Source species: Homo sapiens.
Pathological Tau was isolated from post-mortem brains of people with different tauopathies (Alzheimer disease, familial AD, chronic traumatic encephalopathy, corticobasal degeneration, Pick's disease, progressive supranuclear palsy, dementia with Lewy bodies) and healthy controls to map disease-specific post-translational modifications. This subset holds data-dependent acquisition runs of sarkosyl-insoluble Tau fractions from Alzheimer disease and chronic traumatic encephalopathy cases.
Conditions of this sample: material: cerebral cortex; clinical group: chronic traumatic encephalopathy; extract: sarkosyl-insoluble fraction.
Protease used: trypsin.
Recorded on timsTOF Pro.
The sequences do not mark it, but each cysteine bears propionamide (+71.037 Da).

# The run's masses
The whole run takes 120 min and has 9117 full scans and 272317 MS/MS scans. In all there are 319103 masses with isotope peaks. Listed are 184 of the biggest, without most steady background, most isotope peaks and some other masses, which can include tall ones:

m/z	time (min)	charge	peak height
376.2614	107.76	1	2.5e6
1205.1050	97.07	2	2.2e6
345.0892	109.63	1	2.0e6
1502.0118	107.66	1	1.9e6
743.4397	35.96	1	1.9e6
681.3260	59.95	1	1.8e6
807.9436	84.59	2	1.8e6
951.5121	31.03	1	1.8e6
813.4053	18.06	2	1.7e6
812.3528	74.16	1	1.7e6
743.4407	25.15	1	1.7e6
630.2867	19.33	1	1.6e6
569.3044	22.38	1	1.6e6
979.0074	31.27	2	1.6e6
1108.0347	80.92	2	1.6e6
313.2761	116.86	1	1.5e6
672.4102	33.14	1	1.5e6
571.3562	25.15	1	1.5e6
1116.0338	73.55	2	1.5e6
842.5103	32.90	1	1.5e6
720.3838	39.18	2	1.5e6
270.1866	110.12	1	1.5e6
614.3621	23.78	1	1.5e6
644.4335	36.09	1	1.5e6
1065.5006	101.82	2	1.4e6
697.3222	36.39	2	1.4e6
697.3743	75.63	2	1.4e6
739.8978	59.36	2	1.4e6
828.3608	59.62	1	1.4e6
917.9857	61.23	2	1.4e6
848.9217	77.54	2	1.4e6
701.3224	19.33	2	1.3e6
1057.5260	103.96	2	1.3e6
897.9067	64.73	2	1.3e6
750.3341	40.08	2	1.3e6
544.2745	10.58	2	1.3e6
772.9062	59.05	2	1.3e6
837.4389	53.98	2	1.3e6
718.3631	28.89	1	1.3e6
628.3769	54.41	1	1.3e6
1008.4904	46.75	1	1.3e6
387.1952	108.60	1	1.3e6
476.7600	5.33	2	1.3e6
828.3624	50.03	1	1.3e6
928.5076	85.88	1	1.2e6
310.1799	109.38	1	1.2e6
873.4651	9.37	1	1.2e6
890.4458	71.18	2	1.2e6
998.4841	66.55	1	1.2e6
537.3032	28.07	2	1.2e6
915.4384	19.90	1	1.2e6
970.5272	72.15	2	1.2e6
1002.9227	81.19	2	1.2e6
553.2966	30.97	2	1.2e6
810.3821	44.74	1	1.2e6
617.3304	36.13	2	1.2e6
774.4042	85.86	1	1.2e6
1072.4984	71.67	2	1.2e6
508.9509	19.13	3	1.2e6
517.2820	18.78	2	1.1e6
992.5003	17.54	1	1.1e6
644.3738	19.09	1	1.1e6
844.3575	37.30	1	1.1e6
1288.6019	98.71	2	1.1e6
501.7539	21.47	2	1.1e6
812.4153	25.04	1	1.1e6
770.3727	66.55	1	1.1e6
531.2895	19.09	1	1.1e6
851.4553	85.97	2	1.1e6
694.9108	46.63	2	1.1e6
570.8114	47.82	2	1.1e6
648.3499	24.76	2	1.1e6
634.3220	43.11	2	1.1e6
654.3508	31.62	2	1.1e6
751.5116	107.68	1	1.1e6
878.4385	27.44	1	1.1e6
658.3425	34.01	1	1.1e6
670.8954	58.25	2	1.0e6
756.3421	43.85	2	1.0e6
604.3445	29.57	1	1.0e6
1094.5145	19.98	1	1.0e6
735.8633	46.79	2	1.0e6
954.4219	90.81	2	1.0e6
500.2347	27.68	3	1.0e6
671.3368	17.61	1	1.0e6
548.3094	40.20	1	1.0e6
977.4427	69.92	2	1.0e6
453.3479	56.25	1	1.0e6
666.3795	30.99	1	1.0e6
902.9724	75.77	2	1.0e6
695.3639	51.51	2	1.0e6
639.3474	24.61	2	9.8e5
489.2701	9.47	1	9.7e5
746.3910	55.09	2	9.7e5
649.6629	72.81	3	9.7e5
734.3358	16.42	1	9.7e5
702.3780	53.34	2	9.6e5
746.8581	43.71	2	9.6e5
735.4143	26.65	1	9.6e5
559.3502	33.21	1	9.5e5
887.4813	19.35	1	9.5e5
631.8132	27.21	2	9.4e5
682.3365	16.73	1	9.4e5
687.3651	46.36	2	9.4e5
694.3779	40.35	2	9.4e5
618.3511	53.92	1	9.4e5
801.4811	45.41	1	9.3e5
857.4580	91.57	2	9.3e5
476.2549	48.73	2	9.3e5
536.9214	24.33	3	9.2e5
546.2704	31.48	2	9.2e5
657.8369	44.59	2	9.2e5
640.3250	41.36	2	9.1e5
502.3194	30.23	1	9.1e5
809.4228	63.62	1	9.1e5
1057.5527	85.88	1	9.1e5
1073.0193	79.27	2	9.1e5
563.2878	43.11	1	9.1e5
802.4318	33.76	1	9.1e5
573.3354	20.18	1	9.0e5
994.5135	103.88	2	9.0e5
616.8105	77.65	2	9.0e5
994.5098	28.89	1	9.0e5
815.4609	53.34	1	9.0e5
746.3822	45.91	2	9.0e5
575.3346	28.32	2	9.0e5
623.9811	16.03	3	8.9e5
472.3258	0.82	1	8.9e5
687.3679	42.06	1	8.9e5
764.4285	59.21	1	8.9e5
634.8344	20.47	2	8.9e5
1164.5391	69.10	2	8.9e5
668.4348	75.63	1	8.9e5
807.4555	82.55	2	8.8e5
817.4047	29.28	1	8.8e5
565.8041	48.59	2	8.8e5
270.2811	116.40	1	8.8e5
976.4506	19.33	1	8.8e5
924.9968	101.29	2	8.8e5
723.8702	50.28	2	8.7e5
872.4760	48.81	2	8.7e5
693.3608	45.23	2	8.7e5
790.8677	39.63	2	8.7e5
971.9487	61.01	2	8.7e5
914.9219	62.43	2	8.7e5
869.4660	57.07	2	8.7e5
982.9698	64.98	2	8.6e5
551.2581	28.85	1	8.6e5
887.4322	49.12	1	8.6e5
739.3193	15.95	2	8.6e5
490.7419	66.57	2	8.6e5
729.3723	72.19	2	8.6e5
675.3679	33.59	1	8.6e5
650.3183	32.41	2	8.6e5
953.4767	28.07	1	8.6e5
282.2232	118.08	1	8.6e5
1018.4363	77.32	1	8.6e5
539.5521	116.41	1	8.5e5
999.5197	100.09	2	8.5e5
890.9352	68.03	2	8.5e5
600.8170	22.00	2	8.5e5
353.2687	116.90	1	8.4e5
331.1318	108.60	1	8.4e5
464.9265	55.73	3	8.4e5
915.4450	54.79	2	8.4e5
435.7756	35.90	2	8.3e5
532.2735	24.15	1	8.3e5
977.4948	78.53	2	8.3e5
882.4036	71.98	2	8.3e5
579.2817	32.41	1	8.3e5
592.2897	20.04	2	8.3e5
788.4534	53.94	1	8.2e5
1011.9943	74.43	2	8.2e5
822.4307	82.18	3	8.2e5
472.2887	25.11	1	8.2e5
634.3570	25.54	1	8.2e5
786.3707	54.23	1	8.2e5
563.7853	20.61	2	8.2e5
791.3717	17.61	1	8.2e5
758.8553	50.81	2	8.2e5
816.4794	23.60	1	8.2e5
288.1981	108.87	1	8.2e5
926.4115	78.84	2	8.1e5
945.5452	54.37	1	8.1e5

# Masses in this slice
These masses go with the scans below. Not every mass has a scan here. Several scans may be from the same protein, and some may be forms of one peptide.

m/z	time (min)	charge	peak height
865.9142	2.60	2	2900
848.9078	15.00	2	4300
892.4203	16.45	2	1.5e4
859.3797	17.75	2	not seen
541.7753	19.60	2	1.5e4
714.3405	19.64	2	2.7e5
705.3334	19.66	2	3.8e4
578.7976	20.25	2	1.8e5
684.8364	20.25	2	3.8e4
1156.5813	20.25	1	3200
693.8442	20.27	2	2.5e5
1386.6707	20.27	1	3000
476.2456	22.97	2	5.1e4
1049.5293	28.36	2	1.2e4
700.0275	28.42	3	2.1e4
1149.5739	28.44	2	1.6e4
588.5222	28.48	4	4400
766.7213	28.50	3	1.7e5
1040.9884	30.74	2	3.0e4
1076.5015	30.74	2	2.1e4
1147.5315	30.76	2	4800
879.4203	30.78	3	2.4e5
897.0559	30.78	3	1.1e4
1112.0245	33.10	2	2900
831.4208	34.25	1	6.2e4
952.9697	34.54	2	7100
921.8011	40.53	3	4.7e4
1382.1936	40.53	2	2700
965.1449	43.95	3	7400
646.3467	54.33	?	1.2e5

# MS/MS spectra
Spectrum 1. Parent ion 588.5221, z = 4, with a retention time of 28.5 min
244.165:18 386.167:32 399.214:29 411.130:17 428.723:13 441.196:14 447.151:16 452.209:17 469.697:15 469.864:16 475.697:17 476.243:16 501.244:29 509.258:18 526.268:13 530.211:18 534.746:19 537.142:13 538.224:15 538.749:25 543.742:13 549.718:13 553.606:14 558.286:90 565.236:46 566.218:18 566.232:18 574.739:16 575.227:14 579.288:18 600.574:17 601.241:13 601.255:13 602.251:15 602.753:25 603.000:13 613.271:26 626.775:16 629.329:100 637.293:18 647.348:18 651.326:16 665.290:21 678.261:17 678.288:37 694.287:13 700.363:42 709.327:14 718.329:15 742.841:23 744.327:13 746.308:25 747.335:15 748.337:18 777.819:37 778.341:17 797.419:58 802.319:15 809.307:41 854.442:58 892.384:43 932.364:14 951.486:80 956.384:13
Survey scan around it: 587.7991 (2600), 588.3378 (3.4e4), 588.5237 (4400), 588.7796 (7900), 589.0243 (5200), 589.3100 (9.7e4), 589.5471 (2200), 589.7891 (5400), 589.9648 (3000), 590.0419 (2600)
Candidate: AEPPKAPEQEQAAPGPAAGGEAPK and an iron(III) ion in place of three protons (+52.911 Da), position not fixed by the fragments
Confidence: low
Alternative assignments: none found
Annotation: 244.165 -> y2; 399.214 -> y9^2; 476.243 -> y11^2; 558.286 -> y6; 629.329 -> y7; 700.363 -> y8; 777.819 -> b15^2; 797.419 -> y9; 854.442 -> y10; 951.486 -> y11

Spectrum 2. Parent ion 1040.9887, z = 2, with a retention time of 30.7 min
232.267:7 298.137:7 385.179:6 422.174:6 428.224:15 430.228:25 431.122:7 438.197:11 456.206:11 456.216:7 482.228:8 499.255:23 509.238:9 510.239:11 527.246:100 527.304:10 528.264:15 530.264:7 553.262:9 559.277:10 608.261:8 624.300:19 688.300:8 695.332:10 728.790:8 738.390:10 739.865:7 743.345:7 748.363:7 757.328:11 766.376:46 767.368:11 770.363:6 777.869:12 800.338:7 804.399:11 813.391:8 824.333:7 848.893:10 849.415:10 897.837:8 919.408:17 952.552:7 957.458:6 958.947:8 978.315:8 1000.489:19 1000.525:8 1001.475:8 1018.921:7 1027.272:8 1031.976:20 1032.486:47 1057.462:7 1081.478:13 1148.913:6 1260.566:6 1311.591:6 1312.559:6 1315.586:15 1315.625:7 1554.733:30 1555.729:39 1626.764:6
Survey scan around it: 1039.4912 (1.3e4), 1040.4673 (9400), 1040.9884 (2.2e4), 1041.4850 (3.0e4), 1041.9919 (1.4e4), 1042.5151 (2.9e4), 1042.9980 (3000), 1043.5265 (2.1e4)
Candidate: PAESAAPAAGEEPSKEEGEPK
Confidence: high
Alternative assignments: none found
Annotation: 298.137 -> b3; 385.179 -> b4; 430.228 -> y4; 438.197 -> b5-H2O; 456.206 -> b5; 499.255 -> a6; 509.238 -> b6-H2O; 527.246 -> b6; 559.277 -> y5; 624.300 -> b7; 695.332 -> b8; 748.363 -> b9-H2O; 766.376 -> b9; 777.869 -> y15^2; 813.391 -> y16^2; 848.893 -> y17^2; 919.408 -> b19^2; 958.947 -> b20-H2O^2; 1000.489 -> y9; 1031.976 -> p-H2O^2; 1032.486 -> p-NH3^2; 1081.478 -> b12; 1315.586 -> y12; 1554.733 -> y15; 1555.729 -> y15+i

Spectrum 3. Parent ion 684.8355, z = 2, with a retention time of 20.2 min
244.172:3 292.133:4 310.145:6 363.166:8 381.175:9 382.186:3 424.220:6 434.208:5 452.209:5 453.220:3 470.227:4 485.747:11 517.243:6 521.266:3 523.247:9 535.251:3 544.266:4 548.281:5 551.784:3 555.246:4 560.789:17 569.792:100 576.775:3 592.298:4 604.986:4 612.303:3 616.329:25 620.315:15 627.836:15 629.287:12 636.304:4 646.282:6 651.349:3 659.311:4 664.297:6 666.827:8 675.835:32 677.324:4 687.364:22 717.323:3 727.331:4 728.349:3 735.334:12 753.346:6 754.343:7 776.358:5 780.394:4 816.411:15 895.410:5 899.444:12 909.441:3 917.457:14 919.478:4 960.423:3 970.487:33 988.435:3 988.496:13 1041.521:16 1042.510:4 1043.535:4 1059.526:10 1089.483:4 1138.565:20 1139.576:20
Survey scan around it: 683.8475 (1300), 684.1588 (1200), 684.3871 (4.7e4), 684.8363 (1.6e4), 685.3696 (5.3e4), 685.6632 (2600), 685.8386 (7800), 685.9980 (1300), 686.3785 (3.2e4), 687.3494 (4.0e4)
Candidate: no reliable match

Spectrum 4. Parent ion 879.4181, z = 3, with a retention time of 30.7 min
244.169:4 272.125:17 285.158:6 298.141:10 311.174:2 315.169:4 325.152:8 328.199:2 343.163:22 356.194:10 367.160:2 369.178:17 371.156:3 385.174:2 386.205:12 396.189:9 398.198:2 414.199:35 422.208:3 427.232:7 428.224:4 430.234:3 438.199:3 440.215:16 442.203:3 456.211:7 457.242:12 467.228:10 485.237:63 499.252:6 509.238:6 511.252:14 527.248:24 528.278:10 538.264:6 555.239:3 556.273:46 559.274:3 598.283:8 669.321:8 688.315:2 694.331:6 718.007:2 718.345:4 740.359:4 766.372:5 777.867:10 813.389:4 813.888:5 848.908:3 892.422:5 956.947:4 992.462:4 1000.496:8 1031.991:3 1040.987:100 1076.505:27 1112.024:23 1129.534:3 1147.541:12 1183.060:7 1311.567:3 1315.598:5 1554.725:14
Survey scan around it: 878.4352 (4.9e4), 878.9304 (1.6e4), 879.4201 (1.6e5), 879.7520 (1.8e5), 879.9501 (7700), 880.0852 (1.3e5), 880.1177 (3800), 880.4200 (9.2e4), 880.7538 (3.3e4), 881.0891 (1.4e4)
Against scan 2, the neutral mass is about 555.27 Da heavier. Recurring here: scan 2's y4, y5, y9, y12, y15, y15^2, y16^2 and y17^2.
Candidate: AAEAAAAPAESAAPAAGEEPSKEEGEPK
Confidence: high
Alternative assignments: none found
Annotation: 244.169 -> y2; 272.125 -> b3; 285.158 -> int AAAA; 298.141 -> int PAE; 311.174 -> int AAAP; 315.169 -> a4; 325.152 -> b4-H2O; 343.163 -> b4; 369.178 -> int APAE; 385.174 -> int PAES; 386.205 -> a5; 396.189 -> b5-H2O; 414.199 -> b5; 430.234 -> y4; 456.211 -> int PAESA; 457.242 -> a6; 467.228 -> b6-H2O; 485.237 -> b6; 527.248 -> int PAESAA; 528.278 -> a7; 538.264 -> b7-H2O; 555.239 -> int PAAGEE; 556.273 -> b7; 559.274 -> y5; 688.315 -> y6; 777.867 -> y15^2; 813.389 -> y16^2; 813.888 -> y16^2+i; 848.908 -> y17^2; 892.422 -> y18^2; 956.947 -> y19^2; 992.462 -> y20^2; 1000.496 -> y9; 1031.991 -> y21-H2O^2; 1040.987 -> y21^2; 1076.505 -> y22^2; 1112.024 -> y23^2; 1129.534 -> y10; 1147.541 -> y24^2; 1183.060 -> y25^2; 1315.598 -> y12; 1554.725 -> y15

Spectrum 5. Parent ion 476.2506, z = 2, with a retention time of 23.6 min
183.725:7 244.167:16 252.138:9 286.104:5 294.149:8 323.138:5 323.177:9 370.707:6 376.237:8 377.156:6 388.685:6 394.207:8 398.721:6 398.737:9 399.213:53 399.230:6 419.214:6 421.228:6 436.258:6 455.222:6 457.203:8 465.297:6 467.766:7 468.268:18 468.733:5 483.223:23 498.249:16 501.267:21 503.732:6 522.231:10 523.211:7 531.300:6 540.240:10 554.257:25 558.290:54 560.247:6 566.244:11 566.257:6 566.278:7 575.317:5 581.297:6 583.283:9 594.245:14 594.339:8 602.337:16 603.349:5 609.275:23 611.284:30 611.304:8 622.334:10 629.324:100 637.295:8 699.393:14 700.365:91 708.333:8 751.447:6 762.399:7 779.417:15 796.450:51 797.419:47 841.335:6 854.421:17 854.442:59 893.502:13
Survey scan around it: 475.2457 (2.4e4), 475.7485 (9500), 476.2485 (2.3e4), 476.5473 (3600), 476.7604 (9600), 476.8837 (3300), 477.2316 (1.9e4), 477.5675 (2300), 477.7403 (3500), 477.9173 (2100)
Candidate: PGPAAGGEAPK
Confidence: high
Alternative assignments: none found
Annotation: 244.167 -> y2; 252.138 -> b3; 323.177 -> b4; 394.207 -> b5; 399.213 -> y9^2; 419.214 -> y10-NH3^2; 483.223 -> int PAAGGE; 501.267 -> y5; 558.290 -> y6; 629.324 -> y7; 637.295 -> b8; 700.365 -> y8; 708.333 -> b9; 779.417 -> y9-H2O; 797.419 -> y9; 854.442 -> y10

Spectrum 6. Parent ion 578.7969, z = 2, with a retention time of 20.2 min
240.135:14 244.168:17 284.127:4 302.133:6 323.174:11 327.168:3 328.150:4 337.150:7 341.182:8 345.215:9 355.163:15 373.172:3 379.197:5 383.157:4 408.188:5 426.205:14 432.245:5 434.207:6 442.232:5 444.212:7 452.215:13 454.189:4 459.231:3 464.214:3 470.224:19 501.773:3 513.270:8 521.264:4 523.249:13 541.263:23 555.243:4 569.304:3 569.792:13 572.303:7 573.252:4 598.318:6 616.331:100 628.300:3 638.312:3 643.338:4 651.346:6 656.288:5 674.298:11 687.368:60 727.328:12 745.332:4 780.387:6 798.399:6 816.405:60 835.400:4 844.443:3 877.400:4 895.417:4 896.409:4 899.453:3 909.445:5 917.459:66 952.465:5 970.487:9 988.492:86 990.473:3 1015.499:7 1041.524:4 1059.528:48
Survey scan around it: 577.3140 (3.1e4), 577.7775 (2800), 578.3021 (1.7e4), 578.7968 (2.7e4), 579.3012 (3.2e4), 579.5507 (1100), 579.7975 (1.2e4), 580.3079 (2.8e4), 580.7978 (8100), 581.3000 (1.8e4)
Candidate: PAATEAPSSTPK
Confidence: high
Alternative assignments: none found
Annotation: 240.135 -> b3; 244.168 -> y2; 284.127 -> int ATE-H2O; 302.133 -> int ATE; 323.174 -> b4-H2O; 341.182 -> b4; 345.215 -> y3; 373.172 -> int AATE; 432.245 -> y4; 442.232 -> a5; 452.215 -> b5-H2O; 459.231 -> y9^2; 470.224 -> b5; 513.270 -> a6; 521.264 -> y11-H2O^2; 523.249 -> b6-H2O; 541.263 -> b6; 569.792 -> p-H2O^2; 598.318 -> y6-H2O; 616.331 -> y6; 638.312 -> b7; 687.368 -> y7; 798.399 -> y8-H2O; 816.405 -> y8; 895.417 -> b10-H2O; 899.453 -> y9-H2O; 917.459 -> y9; 970.487 -> y10-H2O; 988.492 -> y10; 1041.524 -> y11-H2O; 1059.528 -> y11

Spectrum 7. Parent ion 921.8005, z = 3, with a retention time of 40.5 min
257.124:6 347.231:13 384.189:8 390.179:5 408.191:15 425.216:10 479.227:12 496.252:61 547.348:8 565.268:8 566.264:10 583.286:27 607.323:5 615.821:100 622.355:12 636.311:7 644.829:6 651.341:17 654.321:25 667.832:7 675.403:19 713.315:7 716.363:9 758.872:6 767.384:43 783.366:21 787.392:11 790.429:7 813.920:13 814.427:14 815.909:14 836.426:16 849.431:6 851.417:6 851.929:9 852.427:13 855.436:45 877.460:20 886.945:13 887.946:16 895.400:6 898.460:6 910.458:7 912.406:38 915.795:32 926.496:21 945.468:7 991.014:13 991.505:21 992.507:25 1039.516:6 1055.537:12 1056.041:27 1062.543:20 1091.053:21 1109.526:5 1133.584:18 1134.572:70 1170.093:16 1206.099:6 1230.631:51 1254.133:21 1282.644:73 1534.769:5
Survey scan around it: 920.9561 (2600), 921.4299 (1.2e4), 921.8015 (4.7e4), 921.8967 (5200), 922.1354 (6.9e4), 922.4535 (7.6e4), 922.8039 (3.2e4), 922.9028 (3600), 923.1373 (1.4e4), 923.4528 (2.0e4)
Candidate: AQGPAASAEEPKPVEAPAANSDQTVTVK
Confidence: high
Alternative assignments: none found
Annotation: 257.124 -> b3; 347.231 -> y3; 408.191 -> b5-NH3; 425.216 -> b5; 479.227 -> b6-NH3; 496.252 -> b6; 547.348 -> y5; 565.268 -> b7-H2O; 566.264 -> b7-NH3; 583.286 -> b7; 615.821 -> y12^2; 622.355 -> int PKPVEA; 636.311 -> b8-H2O; 651.341 -> y13^2; 654.321 -> b8; 675.403 -> y6; 758.872 -> b16-NH3^2; 767.384 -> b16^2; 783.366 -> b9; 790.429 -> y7; 813.920 -> y16^2; 814.427 -> y16^2+i; 815.909 -> b17^2; 836.426 -> y25^3; 851.417 -> b18^2; 855.436 -> y26^3; 877.460 -> y8; 886.945 -> b19^2; 912.406 -> b10; 915.795 -> p-H2O^3; 926.496 -> y18^2; 991.014 -> y19^2; 991.505 -> y9; 992.507 -> y9+i; 1055.537 -> y20^2; 1056.041 -> y20^2+i; 1062.543 -> y10; 1091.053 -> y21^2; 1133.584 -> y11; 1134.572 -> y22^2; 1170.093 -> y23^2; 1230.631 -> y12; 1254.133 -> y25^2; 1282.644 -> y26^2

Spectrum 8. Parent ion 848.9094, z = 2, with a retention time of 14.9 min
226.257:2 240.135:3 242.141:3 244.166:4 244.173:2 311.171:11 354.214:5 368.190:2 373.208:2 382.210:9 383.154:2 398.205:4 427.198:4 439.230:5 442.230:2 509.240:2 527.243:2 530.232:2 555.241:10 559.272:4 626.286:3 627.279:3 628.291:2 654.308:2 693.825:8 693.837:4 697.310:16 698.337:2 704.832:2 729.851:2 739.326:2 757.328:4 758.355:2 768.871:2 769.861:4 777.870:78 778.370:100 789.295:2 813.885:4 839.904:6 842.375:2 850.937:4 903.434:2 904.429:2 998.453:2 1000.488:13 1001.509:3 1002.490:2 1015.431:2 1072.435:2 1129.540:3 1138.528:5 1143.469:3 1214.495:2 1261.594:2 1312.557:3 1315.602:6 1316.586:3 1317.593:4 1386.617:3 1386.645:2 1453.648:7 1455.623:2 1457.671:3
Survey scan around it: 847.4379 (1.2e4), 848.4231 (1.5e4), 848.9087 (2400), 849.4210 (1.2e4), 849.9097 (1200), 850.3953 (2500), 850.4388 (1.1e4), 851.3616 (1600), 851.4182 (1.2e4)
Relative to scan 2, the neutral mass is about 384.16 Da lighter. The peaks in common include that scan's y5, y9, y12 and y15^2. Moved by the same mass: that scan's b7 to 240.135 (b3 here), b8 to 311.171 (b4 here), b9 to 382.210 (b5 here), b12 to 697.310 (b8 here).
Candidate: AAPAAGEEPSKEEGEPK
Confidence: high
Alternative assignments: none found
Annotation: 240.135 -> b3; 244.166 -> y2; 311.171 -> b4; 354.214 -> a5; 373.208 -> y3; 382.210 -> b5; 439.230 -> b6; 442.230 -> int EPSK; 555.241 -> int PAAGEE; 559.272 -> y5; 628.291 -> int PSKEEG; 693.825 -> y13^2; 697.310 -> b8; 768.871 -> y15-H2O^2; 777.870 -> y15^2; 778.370 -> y15^2+i; 839.904 -> p-H2O^2; 903.434 -> y8; 1000.488 -> y9; 1129.540 -> y10; 1138.528 -> b12; 1315.602 -> y12; 1386.645 -> y13; 1453.648 -> b15; 1457.671 -> y14

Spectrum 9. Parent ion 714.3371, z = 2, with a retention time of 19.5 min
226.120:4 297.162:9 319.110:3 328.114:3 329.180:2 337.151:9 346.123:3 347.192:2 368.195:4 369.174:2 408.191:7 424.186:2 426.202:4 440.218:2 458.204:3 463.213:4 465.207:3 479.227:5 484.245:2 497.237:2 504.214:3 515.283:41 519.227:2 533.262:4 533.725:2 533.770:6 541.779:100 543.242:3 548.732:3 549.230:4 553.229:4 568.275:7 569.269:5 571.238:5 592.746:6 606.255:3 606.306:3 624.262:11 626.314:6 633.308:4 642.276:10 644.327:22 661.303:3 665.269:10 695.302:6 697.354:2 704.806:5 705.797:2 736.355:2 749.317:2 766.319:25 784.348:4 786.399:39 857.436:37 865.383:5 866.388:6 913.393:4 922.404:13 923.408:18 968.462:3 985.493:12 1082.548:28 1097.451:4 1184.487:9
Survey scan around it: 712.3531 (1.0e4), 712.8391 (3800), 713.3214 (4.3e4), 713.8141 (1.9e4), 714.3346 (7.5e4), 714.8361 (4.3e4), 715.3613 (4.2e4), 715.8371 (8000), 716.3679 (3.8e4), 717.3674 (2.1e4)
Candidate: ESEPQAAAEPAEAK
Confidence: high
Alternative assignments: none found
Annotation: 226.120 -> int PQ; 328.114 -> b3-H2O; 329.180 -> y3-H2O; 346.123 -> b3; 347.192 -> y3; 368.195 -> int PQAA; 369.174 -> int AAEP; 426.202 -> int EPQA; 484.245 -> y10-H2O^2; 515.283 -> y5; 533.262 -> y11-NH3^2; 541.779 -> y11^2; 543.242 -> a5; 553.229 -> b5-H2O; 568.275 -> int PQAAAE; 571.238 -> b5; 606.306 -> y12^2; 624.262 -> b6-H2O; 626.314 -> y6-H2O; 642.276 -> b6; 644.327 -> y6; 695.302 -> b7-H2O; 697.354 -> y7-H2O; 784.348 -> b8; 786.399 -> y8; 857.436 -> y9; 913.393 -> b9; 968.462 -> y10-NH3; 985.493 -> y10; 1082.548 -> y11
Another precursor seems to contribute: LESCGVTSDNCR (2+), giving 504.214 -> b4; 665.269 -> y5; 766.319 -> y6; 865.383 -> y7; 922.404 -> y8

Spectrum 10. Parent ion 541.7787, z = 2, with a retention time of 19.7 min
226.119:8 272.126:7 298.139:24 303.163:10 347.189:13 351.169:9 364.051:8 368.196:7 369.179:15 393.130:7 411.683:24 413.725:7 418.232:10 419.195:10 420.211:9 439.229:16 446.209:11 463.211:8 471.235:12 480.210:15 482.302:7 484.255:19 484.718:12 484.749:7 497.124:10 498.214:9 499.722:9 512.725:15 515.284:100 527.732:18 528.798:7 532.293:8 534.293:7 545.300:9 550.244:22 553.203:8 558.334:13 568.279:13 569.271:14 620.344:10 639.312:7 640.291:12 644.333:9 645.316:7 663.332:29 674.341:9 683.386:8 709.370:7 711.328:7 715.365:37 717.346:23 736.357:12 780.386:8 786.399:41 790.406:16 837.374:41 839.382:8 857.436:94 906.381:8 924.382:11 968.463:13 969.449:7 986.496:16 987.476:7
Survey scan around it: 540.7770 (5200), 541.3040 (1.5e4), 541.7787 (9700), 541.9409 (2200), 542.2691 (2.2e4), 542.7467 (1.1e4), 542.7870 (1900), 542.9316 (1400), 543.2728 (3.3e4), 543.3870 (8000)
Compared with scan 9, the neutral mass is about 345.12 Da lighter. The peaks in common include that scan's y3, y5, y6, y8 and y9. Shifted by that mass: that scan's b5 to 226.119 (b2 here), b8 to 439.229 (b5 here), b9 to 568.279 (b6 here).
Candidate: PQAAAEPAEAK
Confidence: high
Alternative assignments: none found
Annotation: 226.119 -> b2; 272.126 -> int AAE; 298.139 -> int AEP; 347.189 -> y3; 351.169 -> b4-NH3; 368.196 -> b4; 369.179 -> int AAEP; 418.232 -> y4; 420.211 -> y9-H2O^2; 439.229 -> b5; 484.255 -> y10-H2O^2; 515.284 -> y5; 568.279 -> b6; 644.333 -> y6; 715.365 -> y7; 736.357 -> b8; 786.399 -> y8; 857.436 -> y9; 968.463 -> y10-NH3

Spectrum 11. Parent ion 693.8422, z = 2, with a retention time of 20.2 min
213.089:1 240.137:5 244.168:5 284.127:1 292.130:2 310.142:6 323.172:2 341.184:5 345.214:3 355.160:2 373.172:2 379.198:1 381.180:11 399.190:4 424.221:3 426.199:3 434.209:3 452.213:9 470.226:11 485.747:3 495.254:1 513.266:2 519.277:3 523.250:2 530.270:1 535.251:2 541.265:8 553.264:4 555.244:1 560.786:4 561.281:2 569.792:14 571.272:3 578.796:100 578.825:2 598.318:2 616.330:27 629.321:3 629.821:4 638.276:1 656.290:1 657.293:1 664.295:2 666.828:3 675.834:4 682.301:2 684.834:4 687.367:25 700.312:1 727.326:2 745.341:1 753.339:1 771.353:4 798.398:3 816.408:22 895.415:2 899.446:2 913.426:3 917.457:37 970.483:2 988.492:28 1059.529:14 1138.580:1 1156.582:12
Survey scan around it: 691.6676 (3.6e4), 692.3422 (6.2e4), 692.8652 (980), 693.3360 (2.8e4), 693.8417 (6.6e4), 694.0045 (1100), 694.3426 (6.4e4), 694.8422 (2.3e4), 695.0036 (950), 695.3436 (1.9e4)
Relative to scan 6, this peptide measures about 230.09 Da heavier. The two peak together, so the shorter may have broken off the longer in the ion source. The peaks in common include scan 6's y2, y3, y6, y7, y8, y9, y10 and y11. Moved by the same mass: that scan's b3 to 470.226 (b5 here), b4 to 571.272 (b6 here), b5 to 700.312 (b7 here), b6 to 771.353 (b8 here).
Candidate: ETPAATEAPSSTPK
Confidence: high
Alternative assignments: none found
Annotation: 213.089 -> b2-H2O; 244.168 -> y2; 310.142 -> b3-H2O; 341.184 -> int TPAA; 345.214 -> y3; 373.172 -> int AATE; 381.180 -> b4-H2O; 399.190 -> b4; 452.213 -> b5-H2O; 470.226 -> b5; 485.747 -> y10-H2O^2; 519.277 -> y5; 530.270 -> y11^2; 541.265 -> int PAATEA; 553.264 -> b6-H2O; 569.792 -> y12-H2O^2; 571.272 -> b6; 578.796 -> y12^2; 598.318 -> y6-H2O; 616.330 -> y6; 629.321 -> y13^2; 629.821 -> y13^2+i; 682.301 -> b7-H2O; 684.834 -> p-H2O^2; 687.367 -> y7; 700.312 -> b7; 753.339 -> b8-H2O; 771.353 -> b8; 798.398 -> y8-H2O; 816.408 -> y8; 899.446 -> y9-H2O; 917.457 -> y9; 970.483 -> y10-H2O; 988.492 -> y10; 1059.529 -> y11; 1138.580 -> y12-H2O; 1156.582 -> y12

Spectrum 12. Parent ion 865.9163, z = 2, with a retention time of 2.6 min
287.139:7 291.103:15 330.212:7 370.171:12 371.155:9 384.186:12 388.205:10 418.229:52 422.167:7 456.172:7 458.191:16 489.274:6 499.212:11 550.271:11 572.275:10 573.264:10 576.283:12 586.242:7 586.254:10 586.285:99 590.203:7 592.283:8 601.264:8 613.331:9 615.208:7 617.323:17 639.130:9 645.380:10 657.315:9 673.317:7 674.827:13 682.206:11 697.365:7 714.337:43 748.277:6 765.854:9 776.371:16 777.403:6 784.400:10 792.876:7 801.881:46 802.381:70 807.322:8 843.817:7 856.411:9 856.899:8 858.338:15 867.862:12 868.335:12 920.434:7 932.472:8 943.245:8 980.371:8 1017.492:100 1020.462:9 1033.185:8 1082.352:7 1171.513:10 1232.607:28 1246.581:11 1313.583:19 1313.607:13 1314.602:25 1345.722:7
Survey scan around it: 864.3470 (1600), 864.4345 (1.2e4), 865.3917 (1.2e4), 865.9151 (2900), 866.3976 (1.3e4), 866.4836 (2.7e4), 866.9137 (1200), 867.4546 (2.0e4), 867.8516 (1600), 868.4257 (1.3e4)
Candidate: GAPASDSKPGSSEAAPSSK
Confidence: high
Alternative assignments: none found
Annotation: 371.155 -> int PASD; 384.186 -> b5; 418.229 -> y4; 489.274 -> y5; 499.212 -> b6; 586.242 -> b7; 586.254 -> b13^2; 586.285 -> int PASDSK; 657.315 -> b15^2; 714.337 -> b8; 776.371 -> y8; 792.876 -> b18^2; 801.881 -> y17^2; 802.381 -> y17^2+i; 856.899 -> p-H2O^2; 920.434 -> y10; 1017.492 -> y11; 1171.513 -> b13; 1232.607 -> y13; 1313.607 -> b15

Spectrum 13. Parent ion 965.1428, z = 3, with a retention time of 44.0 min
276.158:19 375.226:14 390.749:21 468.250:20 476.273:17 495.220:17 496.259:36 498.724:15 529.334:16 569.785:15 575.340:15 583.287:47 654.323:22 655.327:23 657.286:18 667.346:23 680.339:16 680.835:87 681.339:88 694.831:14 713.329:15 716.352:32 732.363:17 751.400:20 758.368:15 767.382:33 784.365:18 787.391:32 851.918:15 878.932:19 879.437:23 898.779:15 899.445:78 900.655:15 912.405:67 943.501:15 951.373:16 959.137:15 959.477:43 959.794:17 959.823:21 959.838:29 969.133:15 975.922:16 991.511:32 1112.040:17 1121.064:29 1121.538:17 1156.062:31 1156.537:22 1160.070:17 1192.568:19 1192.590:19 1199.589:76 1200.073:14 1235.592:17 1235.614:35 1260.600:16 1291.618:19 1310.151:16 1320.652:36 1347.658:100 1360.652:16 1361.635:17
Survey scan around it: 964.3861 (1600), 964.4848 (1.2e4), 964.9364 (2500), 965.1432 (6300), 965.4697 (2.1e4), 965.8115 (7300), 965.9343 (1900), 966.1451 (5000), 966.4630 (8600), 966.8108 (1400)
Against scan 7, this peptide measures about 130.03 Da heavier. Shared peaks include scan 7's b6, b7, b8, b10 and b16^2. Shifted by that mass, divided by the ion's charge: scan 7's y9 to 1121.538 (y10 here), y10 to 1192.568 (y11 here), y12 to 1360.652 (y13 here), y12^2 to 680.835 (y13^2 here), y13^2 to 716.352 (y14^2 here).
Candidate: AQGPAASAEEPKPVEAPAAN[Deamidated]SDQTVTVKE
Confidence: fairly high
Alternative assignments: AQGPAASAEEPKPVEAPAANSDQ[Deamidated]TVTVKE - very low
Annotation for the leading candidate: 276.158 -> y2; 375.226 -> y3; 476.273 -> y4; 496.259 -> b6; 575.340 -> y5; 583.287 -> b7; 654.323 -> b8; 667.346 -> b14^2; 680.835 -> y13^2; 681.339 -> y13^2+i; 716.352 -> y14^2; 758.368 -> b16-H2O^2; 767.382 -> b16^2; 878.932 -> y17^2; 879.437 -> y17^2+i; 898.779 -> y27^3; 912.405 -> b10; 959.137 -> p-H2O^3; 959.477 -> p-NH3^3; 991.511 -> y19^2; 1112.040 -> y21-NH3^2; 1121.538 -> y10; 1156.062 -> y22^2; 1192.568 -> y11; 1199.589 -> y23^2; 1310.151 -> y26-H2O^2; 1347.658 -> y27^2; 1360.652 -> y13

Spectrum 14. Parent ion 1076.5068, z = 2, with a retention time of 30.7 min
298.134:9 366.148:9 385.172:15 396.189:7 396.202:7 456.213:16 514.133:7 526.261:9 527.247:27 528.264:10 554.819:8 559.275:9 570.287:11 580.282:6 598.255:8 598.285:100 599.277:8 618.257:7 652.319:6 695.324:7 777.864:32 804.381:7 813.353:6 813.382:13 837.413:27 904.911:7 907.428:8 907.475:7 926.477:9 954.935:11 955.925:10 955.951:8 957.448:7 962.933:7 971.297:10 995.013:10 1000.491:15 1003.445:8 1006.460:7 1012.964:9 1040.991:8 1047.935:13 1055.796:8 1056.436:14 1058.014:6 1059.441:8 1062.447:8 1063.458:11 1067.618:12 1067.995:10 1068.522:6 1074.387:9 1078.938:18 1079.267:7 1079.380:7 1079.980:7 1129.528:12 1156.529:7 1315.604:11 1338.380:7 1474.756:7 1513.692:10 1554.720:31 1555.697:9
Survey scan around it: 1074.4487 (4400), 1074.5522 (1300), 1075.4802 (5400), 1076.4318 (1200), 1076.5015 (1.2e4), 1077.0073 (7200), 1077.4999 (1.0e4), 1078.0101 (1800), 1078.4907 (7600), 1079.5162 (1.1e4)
Against scan 2, this peptide measures about 71.04 Da heavier. The two peak together, so the shorter may have broken off the longer in the ion source. Recurring here: scan 2's y5, y9, y12, y15, y15^2 and y16^2. Shifted by that mass: that scan's b4 to 456.213 (b5 here), b5 to 527.247 (b6 here), b6 to 598.285 (b7 here), b7 to 695.324 (b8 here), b9 to 837.413 (b10 here).
Candidate: APAESAAPAAGEEPSKEEGEPK
Confidence: high
Alternative assignments: none found
Annotation: 385.172 -> int PAES; 456.213 -> b5; 527.247 -> b6; 559.275 -> y5; 570.287 -> a7; 580.282 -> b7-H2O; 598.285 -> b7; 695.324 -> b8; 777.864 -> y15^2; 804.381 -> y16-H2O^2; 813.382 -> y16^2; 837.413 -> b10; 954.935 -> b20^2; 1000.491 -> y9; 1003.445 -> b21^2; 1040.991 -> y21^2; 1067.995 -> p-NH3^2; 1129.528 -> y10; 1315.604 -> y12; 1554.720 -> y15

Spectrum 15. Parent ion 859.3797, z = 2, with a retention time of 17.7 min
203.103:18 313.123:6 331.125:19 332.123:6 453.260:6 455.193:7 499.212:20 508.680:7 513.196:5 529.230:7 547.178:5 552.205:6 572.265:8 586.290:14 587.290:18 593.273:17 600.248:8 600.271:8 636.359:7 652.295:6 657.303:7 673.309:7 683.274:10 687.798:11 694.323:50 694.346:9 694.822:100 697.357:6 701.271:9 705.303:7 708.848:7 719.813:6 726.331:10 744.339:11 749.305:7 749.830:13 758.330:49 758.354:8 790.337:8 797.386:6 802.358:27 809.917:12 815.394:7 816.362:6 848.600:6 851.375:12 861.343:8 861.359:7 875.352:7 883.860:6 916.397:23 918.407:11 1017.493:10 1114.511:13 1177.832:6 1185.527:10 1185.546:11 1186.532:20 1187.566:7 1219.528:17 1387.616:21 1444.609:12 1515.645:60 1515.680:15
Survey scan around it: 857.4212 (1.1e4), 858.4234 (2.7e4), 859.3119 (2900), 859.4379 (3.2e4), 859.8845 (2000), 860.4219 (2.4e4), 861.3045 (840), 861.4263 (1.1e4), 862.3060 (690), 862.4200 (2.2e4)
Candidate: SDGAPASDSKPGSSEAAPS
Confidence: fairly high
Alternative assignments: none found
Annotation: 203.103 -> y2; 331.125 -> b4; 499.212 -> b6; 683.274 -> b8-H2O; 694.323 -> y15^2; 701.271 -> b8; 705.303 -> y8; 749.830 -> b17-NH3^2; 758.330 -> b17^2; 758.354 -> y17^2; 802.358 -> y9; 916.397 -> b10; 1017.493 -> y11; 1114.511 -> y12-H2O; 1219.528 -> y13; 1387.616 -> y15; 1444.609 -> b16; 1515.645 -> b17; 1515.680 -> y17

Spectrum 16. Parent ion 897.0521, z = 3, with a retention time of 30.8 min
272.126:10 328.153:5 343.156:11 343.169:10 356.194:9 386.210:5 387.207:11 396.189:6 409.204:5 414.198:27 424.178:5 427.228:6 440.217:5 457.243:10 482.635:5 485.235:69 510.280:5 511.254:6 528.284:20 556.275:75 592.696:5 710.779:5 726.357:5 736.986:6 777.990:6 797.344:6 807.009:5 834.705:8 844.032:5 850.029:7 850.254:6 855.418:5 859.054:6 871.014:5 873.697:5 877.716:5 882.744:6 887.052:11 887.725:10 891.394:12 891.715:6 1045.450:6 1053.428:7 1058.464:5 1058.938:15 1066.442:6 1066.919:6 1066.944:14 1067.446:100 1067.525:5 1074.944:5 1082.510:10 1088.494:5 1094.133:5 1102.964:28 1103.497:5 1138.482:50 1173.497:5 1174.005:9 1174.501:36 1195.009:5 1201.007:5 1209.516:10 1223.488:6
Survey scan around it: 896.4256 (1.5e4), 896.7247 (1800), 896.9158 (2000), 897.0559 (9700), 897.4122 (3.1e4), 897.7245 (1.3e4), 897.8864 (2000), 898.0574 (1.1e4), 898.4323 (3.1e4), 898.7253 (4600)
Candidate: AAEAAAAPAESAAPAAGEEPSKEEGEPK + an iron(III) ion in place of three protons (+52.911 Da) (site open)
Confidence: low
Alternative assignments: none found
Annotation: 272.126 -> b3; 343.156 -> b4; 396.189 -> b5-H2O; 414.198 -> b5; 457.243 -> a6; 485.235 -> b6; 556.275 -> b7; 1058.938 -> y21-NH3^2; 1067.446 -> y21^2; 1082.510 -> b13; 1102.964 -> y22^2; 1138.482 -> y23^2; 1174.005 -> y24^2; 1201.007 -> y25-NH3^2; 1209.516 -> y25^2; 1223.488 -> b26^2

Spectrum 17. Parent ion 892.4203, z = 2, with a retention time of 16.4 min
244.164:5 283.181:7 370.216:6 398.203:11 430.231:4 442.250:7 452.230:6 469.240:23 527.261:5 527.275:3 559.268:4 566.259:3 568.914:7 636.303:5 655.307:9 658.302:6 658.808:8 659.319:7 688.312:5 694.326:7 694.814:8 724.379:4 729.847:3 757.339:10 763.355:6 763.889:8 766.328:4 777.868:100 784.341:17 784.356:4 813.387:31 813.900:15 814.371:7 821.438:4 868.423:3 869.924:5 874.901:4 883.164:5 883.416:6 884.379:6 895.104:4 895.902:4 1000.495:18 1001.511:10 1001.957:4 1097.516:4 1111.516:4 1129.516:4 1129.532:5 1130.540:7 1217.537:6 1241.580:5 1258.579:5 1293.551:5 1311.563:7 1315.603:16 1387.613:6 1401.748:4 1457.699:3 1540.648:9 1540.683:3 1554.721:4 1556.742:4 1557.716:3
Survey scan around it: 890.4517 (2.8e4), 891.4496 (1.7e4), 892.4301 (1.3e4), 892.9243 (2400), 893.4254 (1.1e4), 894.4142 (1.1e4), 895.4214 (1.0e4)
Relative to scan 8, the neutral mass is about 87.02 Da heavier. Shared peaks include scan 8's y2, y5, y9, y10, y12, y14 and y15^2. Shifted by that mass: that scan's b4 to 398.203 (b5 here), b5 to 469.240 (b6 here), b8 to 784.341 (b9 here), b15 to 1540.683 (b16 here).
Candidate: SAAPAAGEEPSKEEGEPK
Confidence: high
Alternative assignments: none found
Annotation: 244.164 -> y2; 398.203 -> b5; 430.231 -> y4; 469.240 -> b6; 559.268 -> y5; 655.307 -> b8; 658.302 -> y12^2; 658.808 -> y12^2+i; 688.312 -> y6; 766.328 -> b9-H2O; 777.868 -> y15^2; 784.341 -> b9; 813.387 -> y16^2; 883.416 -> p-H2O^2; 1000.495 -> y9; 1111.516 -> y10-H2O; 1129.532 -> y10; 1258.579 -> y11; 1315.603 -> y12; 1457.699 -> y14; 1540.683 -> b16; 1554.721 -> y15

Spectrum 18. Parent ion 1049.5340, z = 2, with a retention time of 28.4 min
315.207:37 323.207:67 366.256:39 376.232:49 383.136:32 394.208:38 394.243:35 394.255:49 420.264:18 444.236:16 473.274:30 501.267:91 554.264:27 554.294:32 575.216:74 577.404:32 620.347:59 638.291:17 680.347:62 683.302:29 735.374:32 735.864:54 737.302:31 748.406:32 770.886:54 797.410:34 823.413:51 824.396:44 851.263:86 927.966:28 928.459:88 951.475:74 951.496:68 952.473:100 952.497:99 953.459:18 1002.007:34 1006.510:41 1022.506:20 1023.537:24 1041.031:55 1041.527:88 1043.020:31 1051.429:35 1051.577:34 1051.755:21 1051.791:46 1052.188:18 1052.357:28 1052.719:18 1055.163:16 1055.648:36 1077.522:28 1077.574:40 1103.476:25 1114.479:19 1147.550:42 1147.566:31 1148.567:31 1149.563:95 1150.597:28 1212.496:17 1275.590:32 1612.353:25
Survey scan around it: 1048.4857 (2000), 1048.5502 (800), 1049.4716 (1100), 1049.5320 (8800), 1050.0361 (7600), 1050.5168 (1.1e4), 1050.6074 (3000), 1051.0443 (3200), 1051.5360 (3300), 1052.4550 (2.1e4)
Candidate: PPKAPEQEQAAPGPAAGGEAPK
Confidence: high
Alternative assignments: none found
Annotation: 315.207 -> y3; 323.207 -> b3; 376.232 -> b4-H2O; 394.208 -> int PGPAA; 394.243 -> b4; 501.267 -> y5; 620.347 -> b6; 683.302 -> int PEQEQA; 735.374 -> b15^2; 748.406 -> b7; 770.886 -> b16^2; 797.410 -> y9; 927.966 -> b20^2; 951.496 -> y11; 952.473 -> y20^2; 1022.506 -> y12; 1041.031 -> p-NH3^2; 1041.527 -> p-NH3^2+i; 1147.566 -> b11; 1148.567 -> b11+i

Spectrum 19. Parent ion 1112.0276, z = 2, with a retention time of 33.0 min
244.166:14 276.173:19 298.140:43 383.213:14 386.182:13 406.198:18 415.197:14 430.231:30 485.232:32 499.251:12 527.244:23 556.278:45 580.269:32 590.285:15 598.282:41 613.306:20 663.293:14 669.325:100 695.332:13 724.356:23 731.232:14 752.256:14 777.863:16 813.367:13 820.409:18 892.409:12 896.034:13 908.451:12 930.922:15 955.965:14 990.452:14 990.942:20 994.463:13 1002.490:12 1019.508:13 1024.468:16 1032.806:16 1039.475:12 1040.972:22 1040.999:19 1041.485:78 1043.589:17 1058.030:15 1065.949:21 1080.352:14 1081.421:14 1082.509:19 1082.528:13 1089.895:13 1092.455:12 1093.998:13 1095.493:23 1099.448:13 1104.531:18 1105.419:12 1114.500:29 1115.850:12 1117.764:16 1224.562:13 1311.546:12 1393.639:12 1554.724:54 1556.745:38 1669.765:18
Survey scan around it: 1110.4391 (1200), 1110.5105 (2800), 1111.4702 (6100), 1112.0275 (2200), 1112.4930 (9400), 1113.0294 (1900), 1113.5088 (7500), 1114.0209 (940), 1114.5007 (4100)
Against scan 14, this peptide measures about 71.04 Da heavier. The peaks in common include that scan's y15, y15^2 and y21^2. Moved by the same mass, divided by the ion's charge: scan 14's b5 to 527.244 (b6 here), b6 to 598.282 (b7 here), b7 to 669.325 (b8 here), b10 to 908.451 (b11 here), b20^2 to 990.452 (b21^2 here).
Candidate: AAPAESAAPAAGEEPSKEEGEPK
Confidence: medium
Alternative assignments: none found
Annotation: 244.166 -> y2; 298.140 -> int PAE; 430.231 -> y4; 499.251 -> a6; 527.244 -> b6; 580.269 -> b7-H2O; 598.282 -> b7; 669.325 -> b8; 777.863 -> y15^2; 892.409 -> y18^2; 908.451 -> b11; 990.452 -> b21^2; 1040.999 -> y21^2; 1554.724 -> y15

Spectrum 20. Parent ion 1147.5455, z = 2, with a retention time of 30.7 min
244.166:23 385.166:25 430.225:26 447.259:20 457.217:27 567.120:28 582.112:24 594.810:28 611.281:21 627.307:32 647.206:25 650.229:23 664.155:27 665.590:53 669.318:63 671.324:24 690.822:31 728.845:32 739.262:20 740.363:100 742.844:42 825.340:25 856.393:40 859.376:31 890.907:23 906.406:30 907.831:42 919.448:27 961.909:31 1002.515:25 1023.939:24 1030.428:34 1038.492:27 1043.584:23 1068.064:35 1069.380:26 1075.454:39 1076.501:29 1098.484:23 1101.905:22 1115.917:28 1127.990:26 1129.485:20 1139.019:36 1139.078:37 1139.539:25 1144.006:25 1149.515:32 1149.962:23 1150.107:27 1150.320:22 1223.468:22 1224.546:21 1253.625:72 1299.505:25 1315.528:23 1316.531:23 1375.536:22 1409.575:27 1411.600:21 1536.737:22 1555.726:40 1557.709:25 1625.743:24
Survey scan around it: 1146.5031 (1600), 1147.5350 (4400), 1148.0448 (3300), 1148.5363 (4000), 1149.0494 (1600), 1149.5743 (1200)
Candidate: not identified

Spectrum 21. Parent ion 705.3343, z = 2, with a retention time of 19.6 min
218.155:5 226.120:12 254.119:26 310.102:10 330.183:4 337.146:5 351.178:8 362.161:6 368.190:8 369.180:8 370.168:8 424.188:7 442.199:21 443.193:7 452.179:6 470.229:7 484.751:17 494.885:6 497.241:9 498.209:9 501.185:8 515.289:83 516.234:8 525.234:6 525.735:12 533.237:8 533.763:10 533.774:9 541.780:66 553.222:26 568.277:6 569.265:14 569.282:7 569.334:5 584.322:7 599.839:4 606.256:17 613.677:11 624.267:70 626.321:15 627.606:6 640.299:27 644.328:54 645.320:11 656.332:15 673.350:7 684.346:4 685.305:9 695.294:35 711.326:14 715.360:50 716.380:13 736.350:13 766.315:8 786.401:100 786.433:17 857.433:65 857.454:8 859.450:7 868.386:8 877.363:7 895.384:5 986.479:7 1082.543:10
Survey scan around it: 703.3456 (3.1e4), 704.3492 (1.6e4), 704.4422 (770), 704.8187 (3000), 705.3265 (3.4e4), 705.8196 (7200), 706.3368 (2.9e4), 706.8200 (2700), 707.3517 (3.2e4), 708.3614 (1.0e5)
Candidate: [Glu->pyro-Glu]-ESEPQAAAEPAEAK
Confidence: very low
Alternative assignments: none found
Annotation: 226.120 -> int PQ; 310.102 -> b3-H2O; 369.180 -> int AAEP; 515.289 -> y5; 525.234 -> a5; 541.780 -> y11^2; 553.222 -> b5; 568.277 -> int PQAAAE; 606.256 -> b6-H2O; 624.267 -> b6; 626.321 -> y6-H2O; 644.328 -> y6; 695.294 -> b7; 715.360 -> y7; 786.401 -> y8; 857.433 -> y9; 877.363 -> b9-H2O; 895.384 -> b9; 1082.543 -> y11

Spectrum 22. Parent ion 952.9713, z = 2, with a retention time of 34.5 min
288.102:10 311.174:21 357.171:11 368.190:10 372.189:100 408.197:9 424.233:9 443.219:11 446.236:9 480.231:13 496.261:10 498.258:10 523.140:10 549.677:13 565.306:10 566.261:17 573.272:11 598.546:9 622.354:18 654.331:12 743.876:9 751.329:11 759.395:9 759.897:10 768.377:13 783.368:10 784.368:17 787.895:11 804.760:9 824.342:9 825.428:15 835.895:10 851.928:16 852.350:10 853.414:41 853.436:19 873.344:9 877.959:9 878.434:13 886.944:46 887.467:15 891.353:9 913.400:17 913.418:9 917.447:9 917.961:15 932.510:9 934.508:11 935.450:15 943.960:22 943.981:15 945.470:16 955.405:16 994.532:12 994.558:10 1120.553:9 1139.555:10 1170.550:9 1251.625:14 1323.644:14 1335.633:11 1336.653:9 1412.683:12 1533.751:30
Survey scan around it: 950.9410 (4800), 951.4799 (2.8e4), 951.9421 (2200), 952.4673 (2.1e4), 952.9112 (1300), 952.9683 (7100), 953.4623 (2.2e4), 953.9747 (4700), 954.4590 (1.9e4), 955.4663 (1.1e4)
Relative to scan 7, this peptide measures about 858.45 Da lighter. Shared peaks include that scan's b6, b8, b9 and b19^2. Moved by the same mass, divided by the ion's charge: scan 7's y12 to 372.189 (y4 here), y26^2 to 853.414 (y18^2 here).
Candidate: AQGPAASAEEPKPVEAPAAN
Confidence: fairly high
Alternative assignments: none found
Annotation: 311.174 -> int APAA; 372.189 -> y4; 443.219 -> y5; 496.261 -> b6; 566.261 -> b7-NH3; 622.354 -> int PKPVEA; 654.331 -> b8; 768.377 -> y8; 783.368 -> b9; 853.414 -> y18^2; 878.434 -> b19-NH3^2; 886.944 -> b19^2; 917.447 -> y19^2; 943.960 -> p-H2O^2; 1251.625 -> y12; 1533.751 -> b16

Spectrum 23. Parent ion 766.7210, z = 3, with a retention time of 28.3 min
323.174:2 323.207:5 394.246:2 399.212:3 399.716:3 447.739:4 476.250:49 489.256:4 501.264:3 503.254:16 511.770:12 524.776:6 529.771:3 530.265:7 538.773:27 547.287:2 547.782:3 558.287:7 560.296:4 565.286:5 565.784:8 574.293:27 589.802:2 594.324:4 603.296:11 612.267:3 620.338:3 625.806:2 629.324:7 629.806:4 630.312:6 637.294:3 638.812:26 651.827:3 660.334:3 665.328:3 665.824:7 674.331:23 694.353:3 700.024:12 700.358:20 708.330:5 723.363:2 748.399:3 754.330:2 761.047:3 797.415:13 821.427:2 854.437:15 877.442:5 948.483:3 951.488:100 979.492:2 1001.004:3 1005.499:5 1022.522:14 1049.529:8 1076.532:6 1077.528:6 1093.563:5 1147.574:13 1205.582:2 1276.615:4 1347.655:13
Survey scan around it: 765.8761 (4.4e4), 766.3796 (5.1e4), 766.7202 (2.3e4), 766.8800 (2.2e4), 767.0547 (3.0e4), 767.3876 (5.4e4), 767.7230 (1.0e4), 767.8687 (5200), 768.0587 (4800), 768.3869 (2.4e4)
Compared with scan 18, the neutral mass is about 200.09 Da heavier. The peaks in common include that scan's y5, y9, y11 and y12. Moved by the same mass: scan 18's b4 to 594.324 (b6 here), b7 to 948.483 (b9 here), b11 to 1347.655 (b13 here).
Candidate: AEPPKAPEQEQAAPGPAAGGEAPK
Confidence: high
Alternative assignments: none found
Annotation: 323.174 -> int APGP; 323.207 -> int PPK; 394.246 -> int PPKA; 399.212 -> y9^2; 476.250 -> y11^2; 501.264 -> y5; 503.254 -> y12-NH3^2; 511.770 -> y12^2; 530.265 -> b10-H2O^2; 538.773 -> y13-NH3^2; 547.287 -> y13^2; 558.287 -> y6; 594.324 -> b6; 603.296 -> b11^2; 612.267 -> int PEQEQ; 620.338 -> int PPKAPE; 629.324 -> y7; 629.806 -> b12-H2O^2; 638.812 -> b12^2; 665.328 -> b13-H2O^2; 665.824 -> b13-NH3^2; 674.331 -> b13^2; 700.024 -> y22^3; 700.358 -> y8; 761.047 -> p-NH3^3; 797.415 -> y9; 854.437 -> y10; 948.483 -> b9; 951.488 -> y11; 1001.004 -> y21^2; 1005.499 -> y12-NH3; 1022.522 -> y12; 1049.529 -> y22^2; 1076.532 -> b23^2; 1077.528 -> b10; 1093.563 -> y13; 1205.582 -> b11; 1276.615 -> b12; 1347.655 -> b13

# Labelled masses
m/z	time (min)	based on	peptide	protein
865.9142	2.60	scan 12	GAPASDSKPGSSEAAPSSK	BASP1
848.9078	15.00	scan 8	AAPAAGEEPSKEEGEPK	BASP1
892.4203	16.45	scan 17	SAAPAAGEEPSKEEGEPK	BASP1
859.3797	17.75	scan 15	SDGAPASDSKPGSSEAAPS	BASP1
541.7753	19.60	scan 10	PQAAAEPAEAK	BASP1
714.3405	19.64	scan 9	ESEPQAAAEPAEAK	BASP1
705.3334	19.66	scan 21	[Glu->pyro-Glu]-ESEPQAAAEPAEAK (only a guess)	BASP1, if the peptide is right
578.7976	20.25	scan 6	PAATEAPSSTPK	BASP1
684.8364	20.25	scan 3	no label	-
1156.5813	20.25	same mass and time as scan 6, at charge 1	PAATEAPSSTPK	BASP1
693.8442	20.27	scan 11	ETPAATEAPSSTPK	BASP1
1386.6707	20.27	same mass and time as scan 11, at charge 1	ETPAATEAPSSTPK	BASP1
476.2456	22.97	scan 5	PGPAAGGEAPK	BASP1
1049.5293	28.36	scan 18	PPKAPEQEQAAPGPAAGGEAPK	BASP1
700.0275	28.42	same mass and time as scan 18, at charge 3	PPKAPEQEQAAPGPAAGGEAPK	BASP1
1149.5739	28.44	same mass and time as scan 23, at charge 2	AEPPKAPEQEQAAPGPAAGGEAPK	BASP1
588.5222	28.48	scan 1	AEPPKAPEQEQAAPGPAAGGEAPK plus an iron(III) ion in place of three protons (+52.911 Da), site not determined (only a guess)	BASP1, if the peptide is right
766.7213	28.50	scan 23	AEPPKAPEQEQAAPGPAAGGEAPK	BASP1
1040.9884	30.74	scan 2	PAESAAPAAGEEPSKEEGEPK	BASP1
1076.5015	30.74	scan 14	APAESAAPAAGEEPSKEEGEPK	BASP1
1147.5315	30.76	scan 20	no label	-
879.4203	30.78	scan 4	AAEAAAAPAESAAPAAGEEPSKEEGEPK	BASP1
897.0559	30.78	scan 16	AAEAAAAPAESAAPAAGEEPSKEEGEPK and an iron(III) ion in place of three protons (+52.911 Da), position not fixed by the fragments (only a guess)	BASP1, if the peptide is right
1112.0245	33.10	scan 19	AAPAESAAPAAGEEPSKEEGEPK (uncertain)	BASP1, if the peptide is right
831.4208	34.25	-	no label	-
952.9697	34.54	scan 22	AQGPAASAEEPKPVEAPAAN	BASP1
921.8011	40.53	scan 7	AQGPAASAEEPKPVEAPAANSDQTVTVK	BASP1
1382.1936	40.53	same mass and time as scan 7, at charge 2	AQGPAASAEEPKPVEAPAANSDQTVTVK	BASP1
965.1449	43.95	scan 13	AQGPAASAEEPKPVEAPAAN[Deamidated]SDQTVTVKE (site uncertain)	BASP1
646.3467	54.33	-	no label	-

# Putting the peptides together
- Scans 2, 4, 5, 6, 7, 8, 9, 10, 11, 12, 13, 14, 15, 17, 18, 22 and 23: 17 peptides of Brain acid soluble protein 1 (BASP1, P80723). These scans cover residues 39-52, 98-149 and 164-227 of its 227 residues. Scans 1, 16, 19 and 21 may belong here too.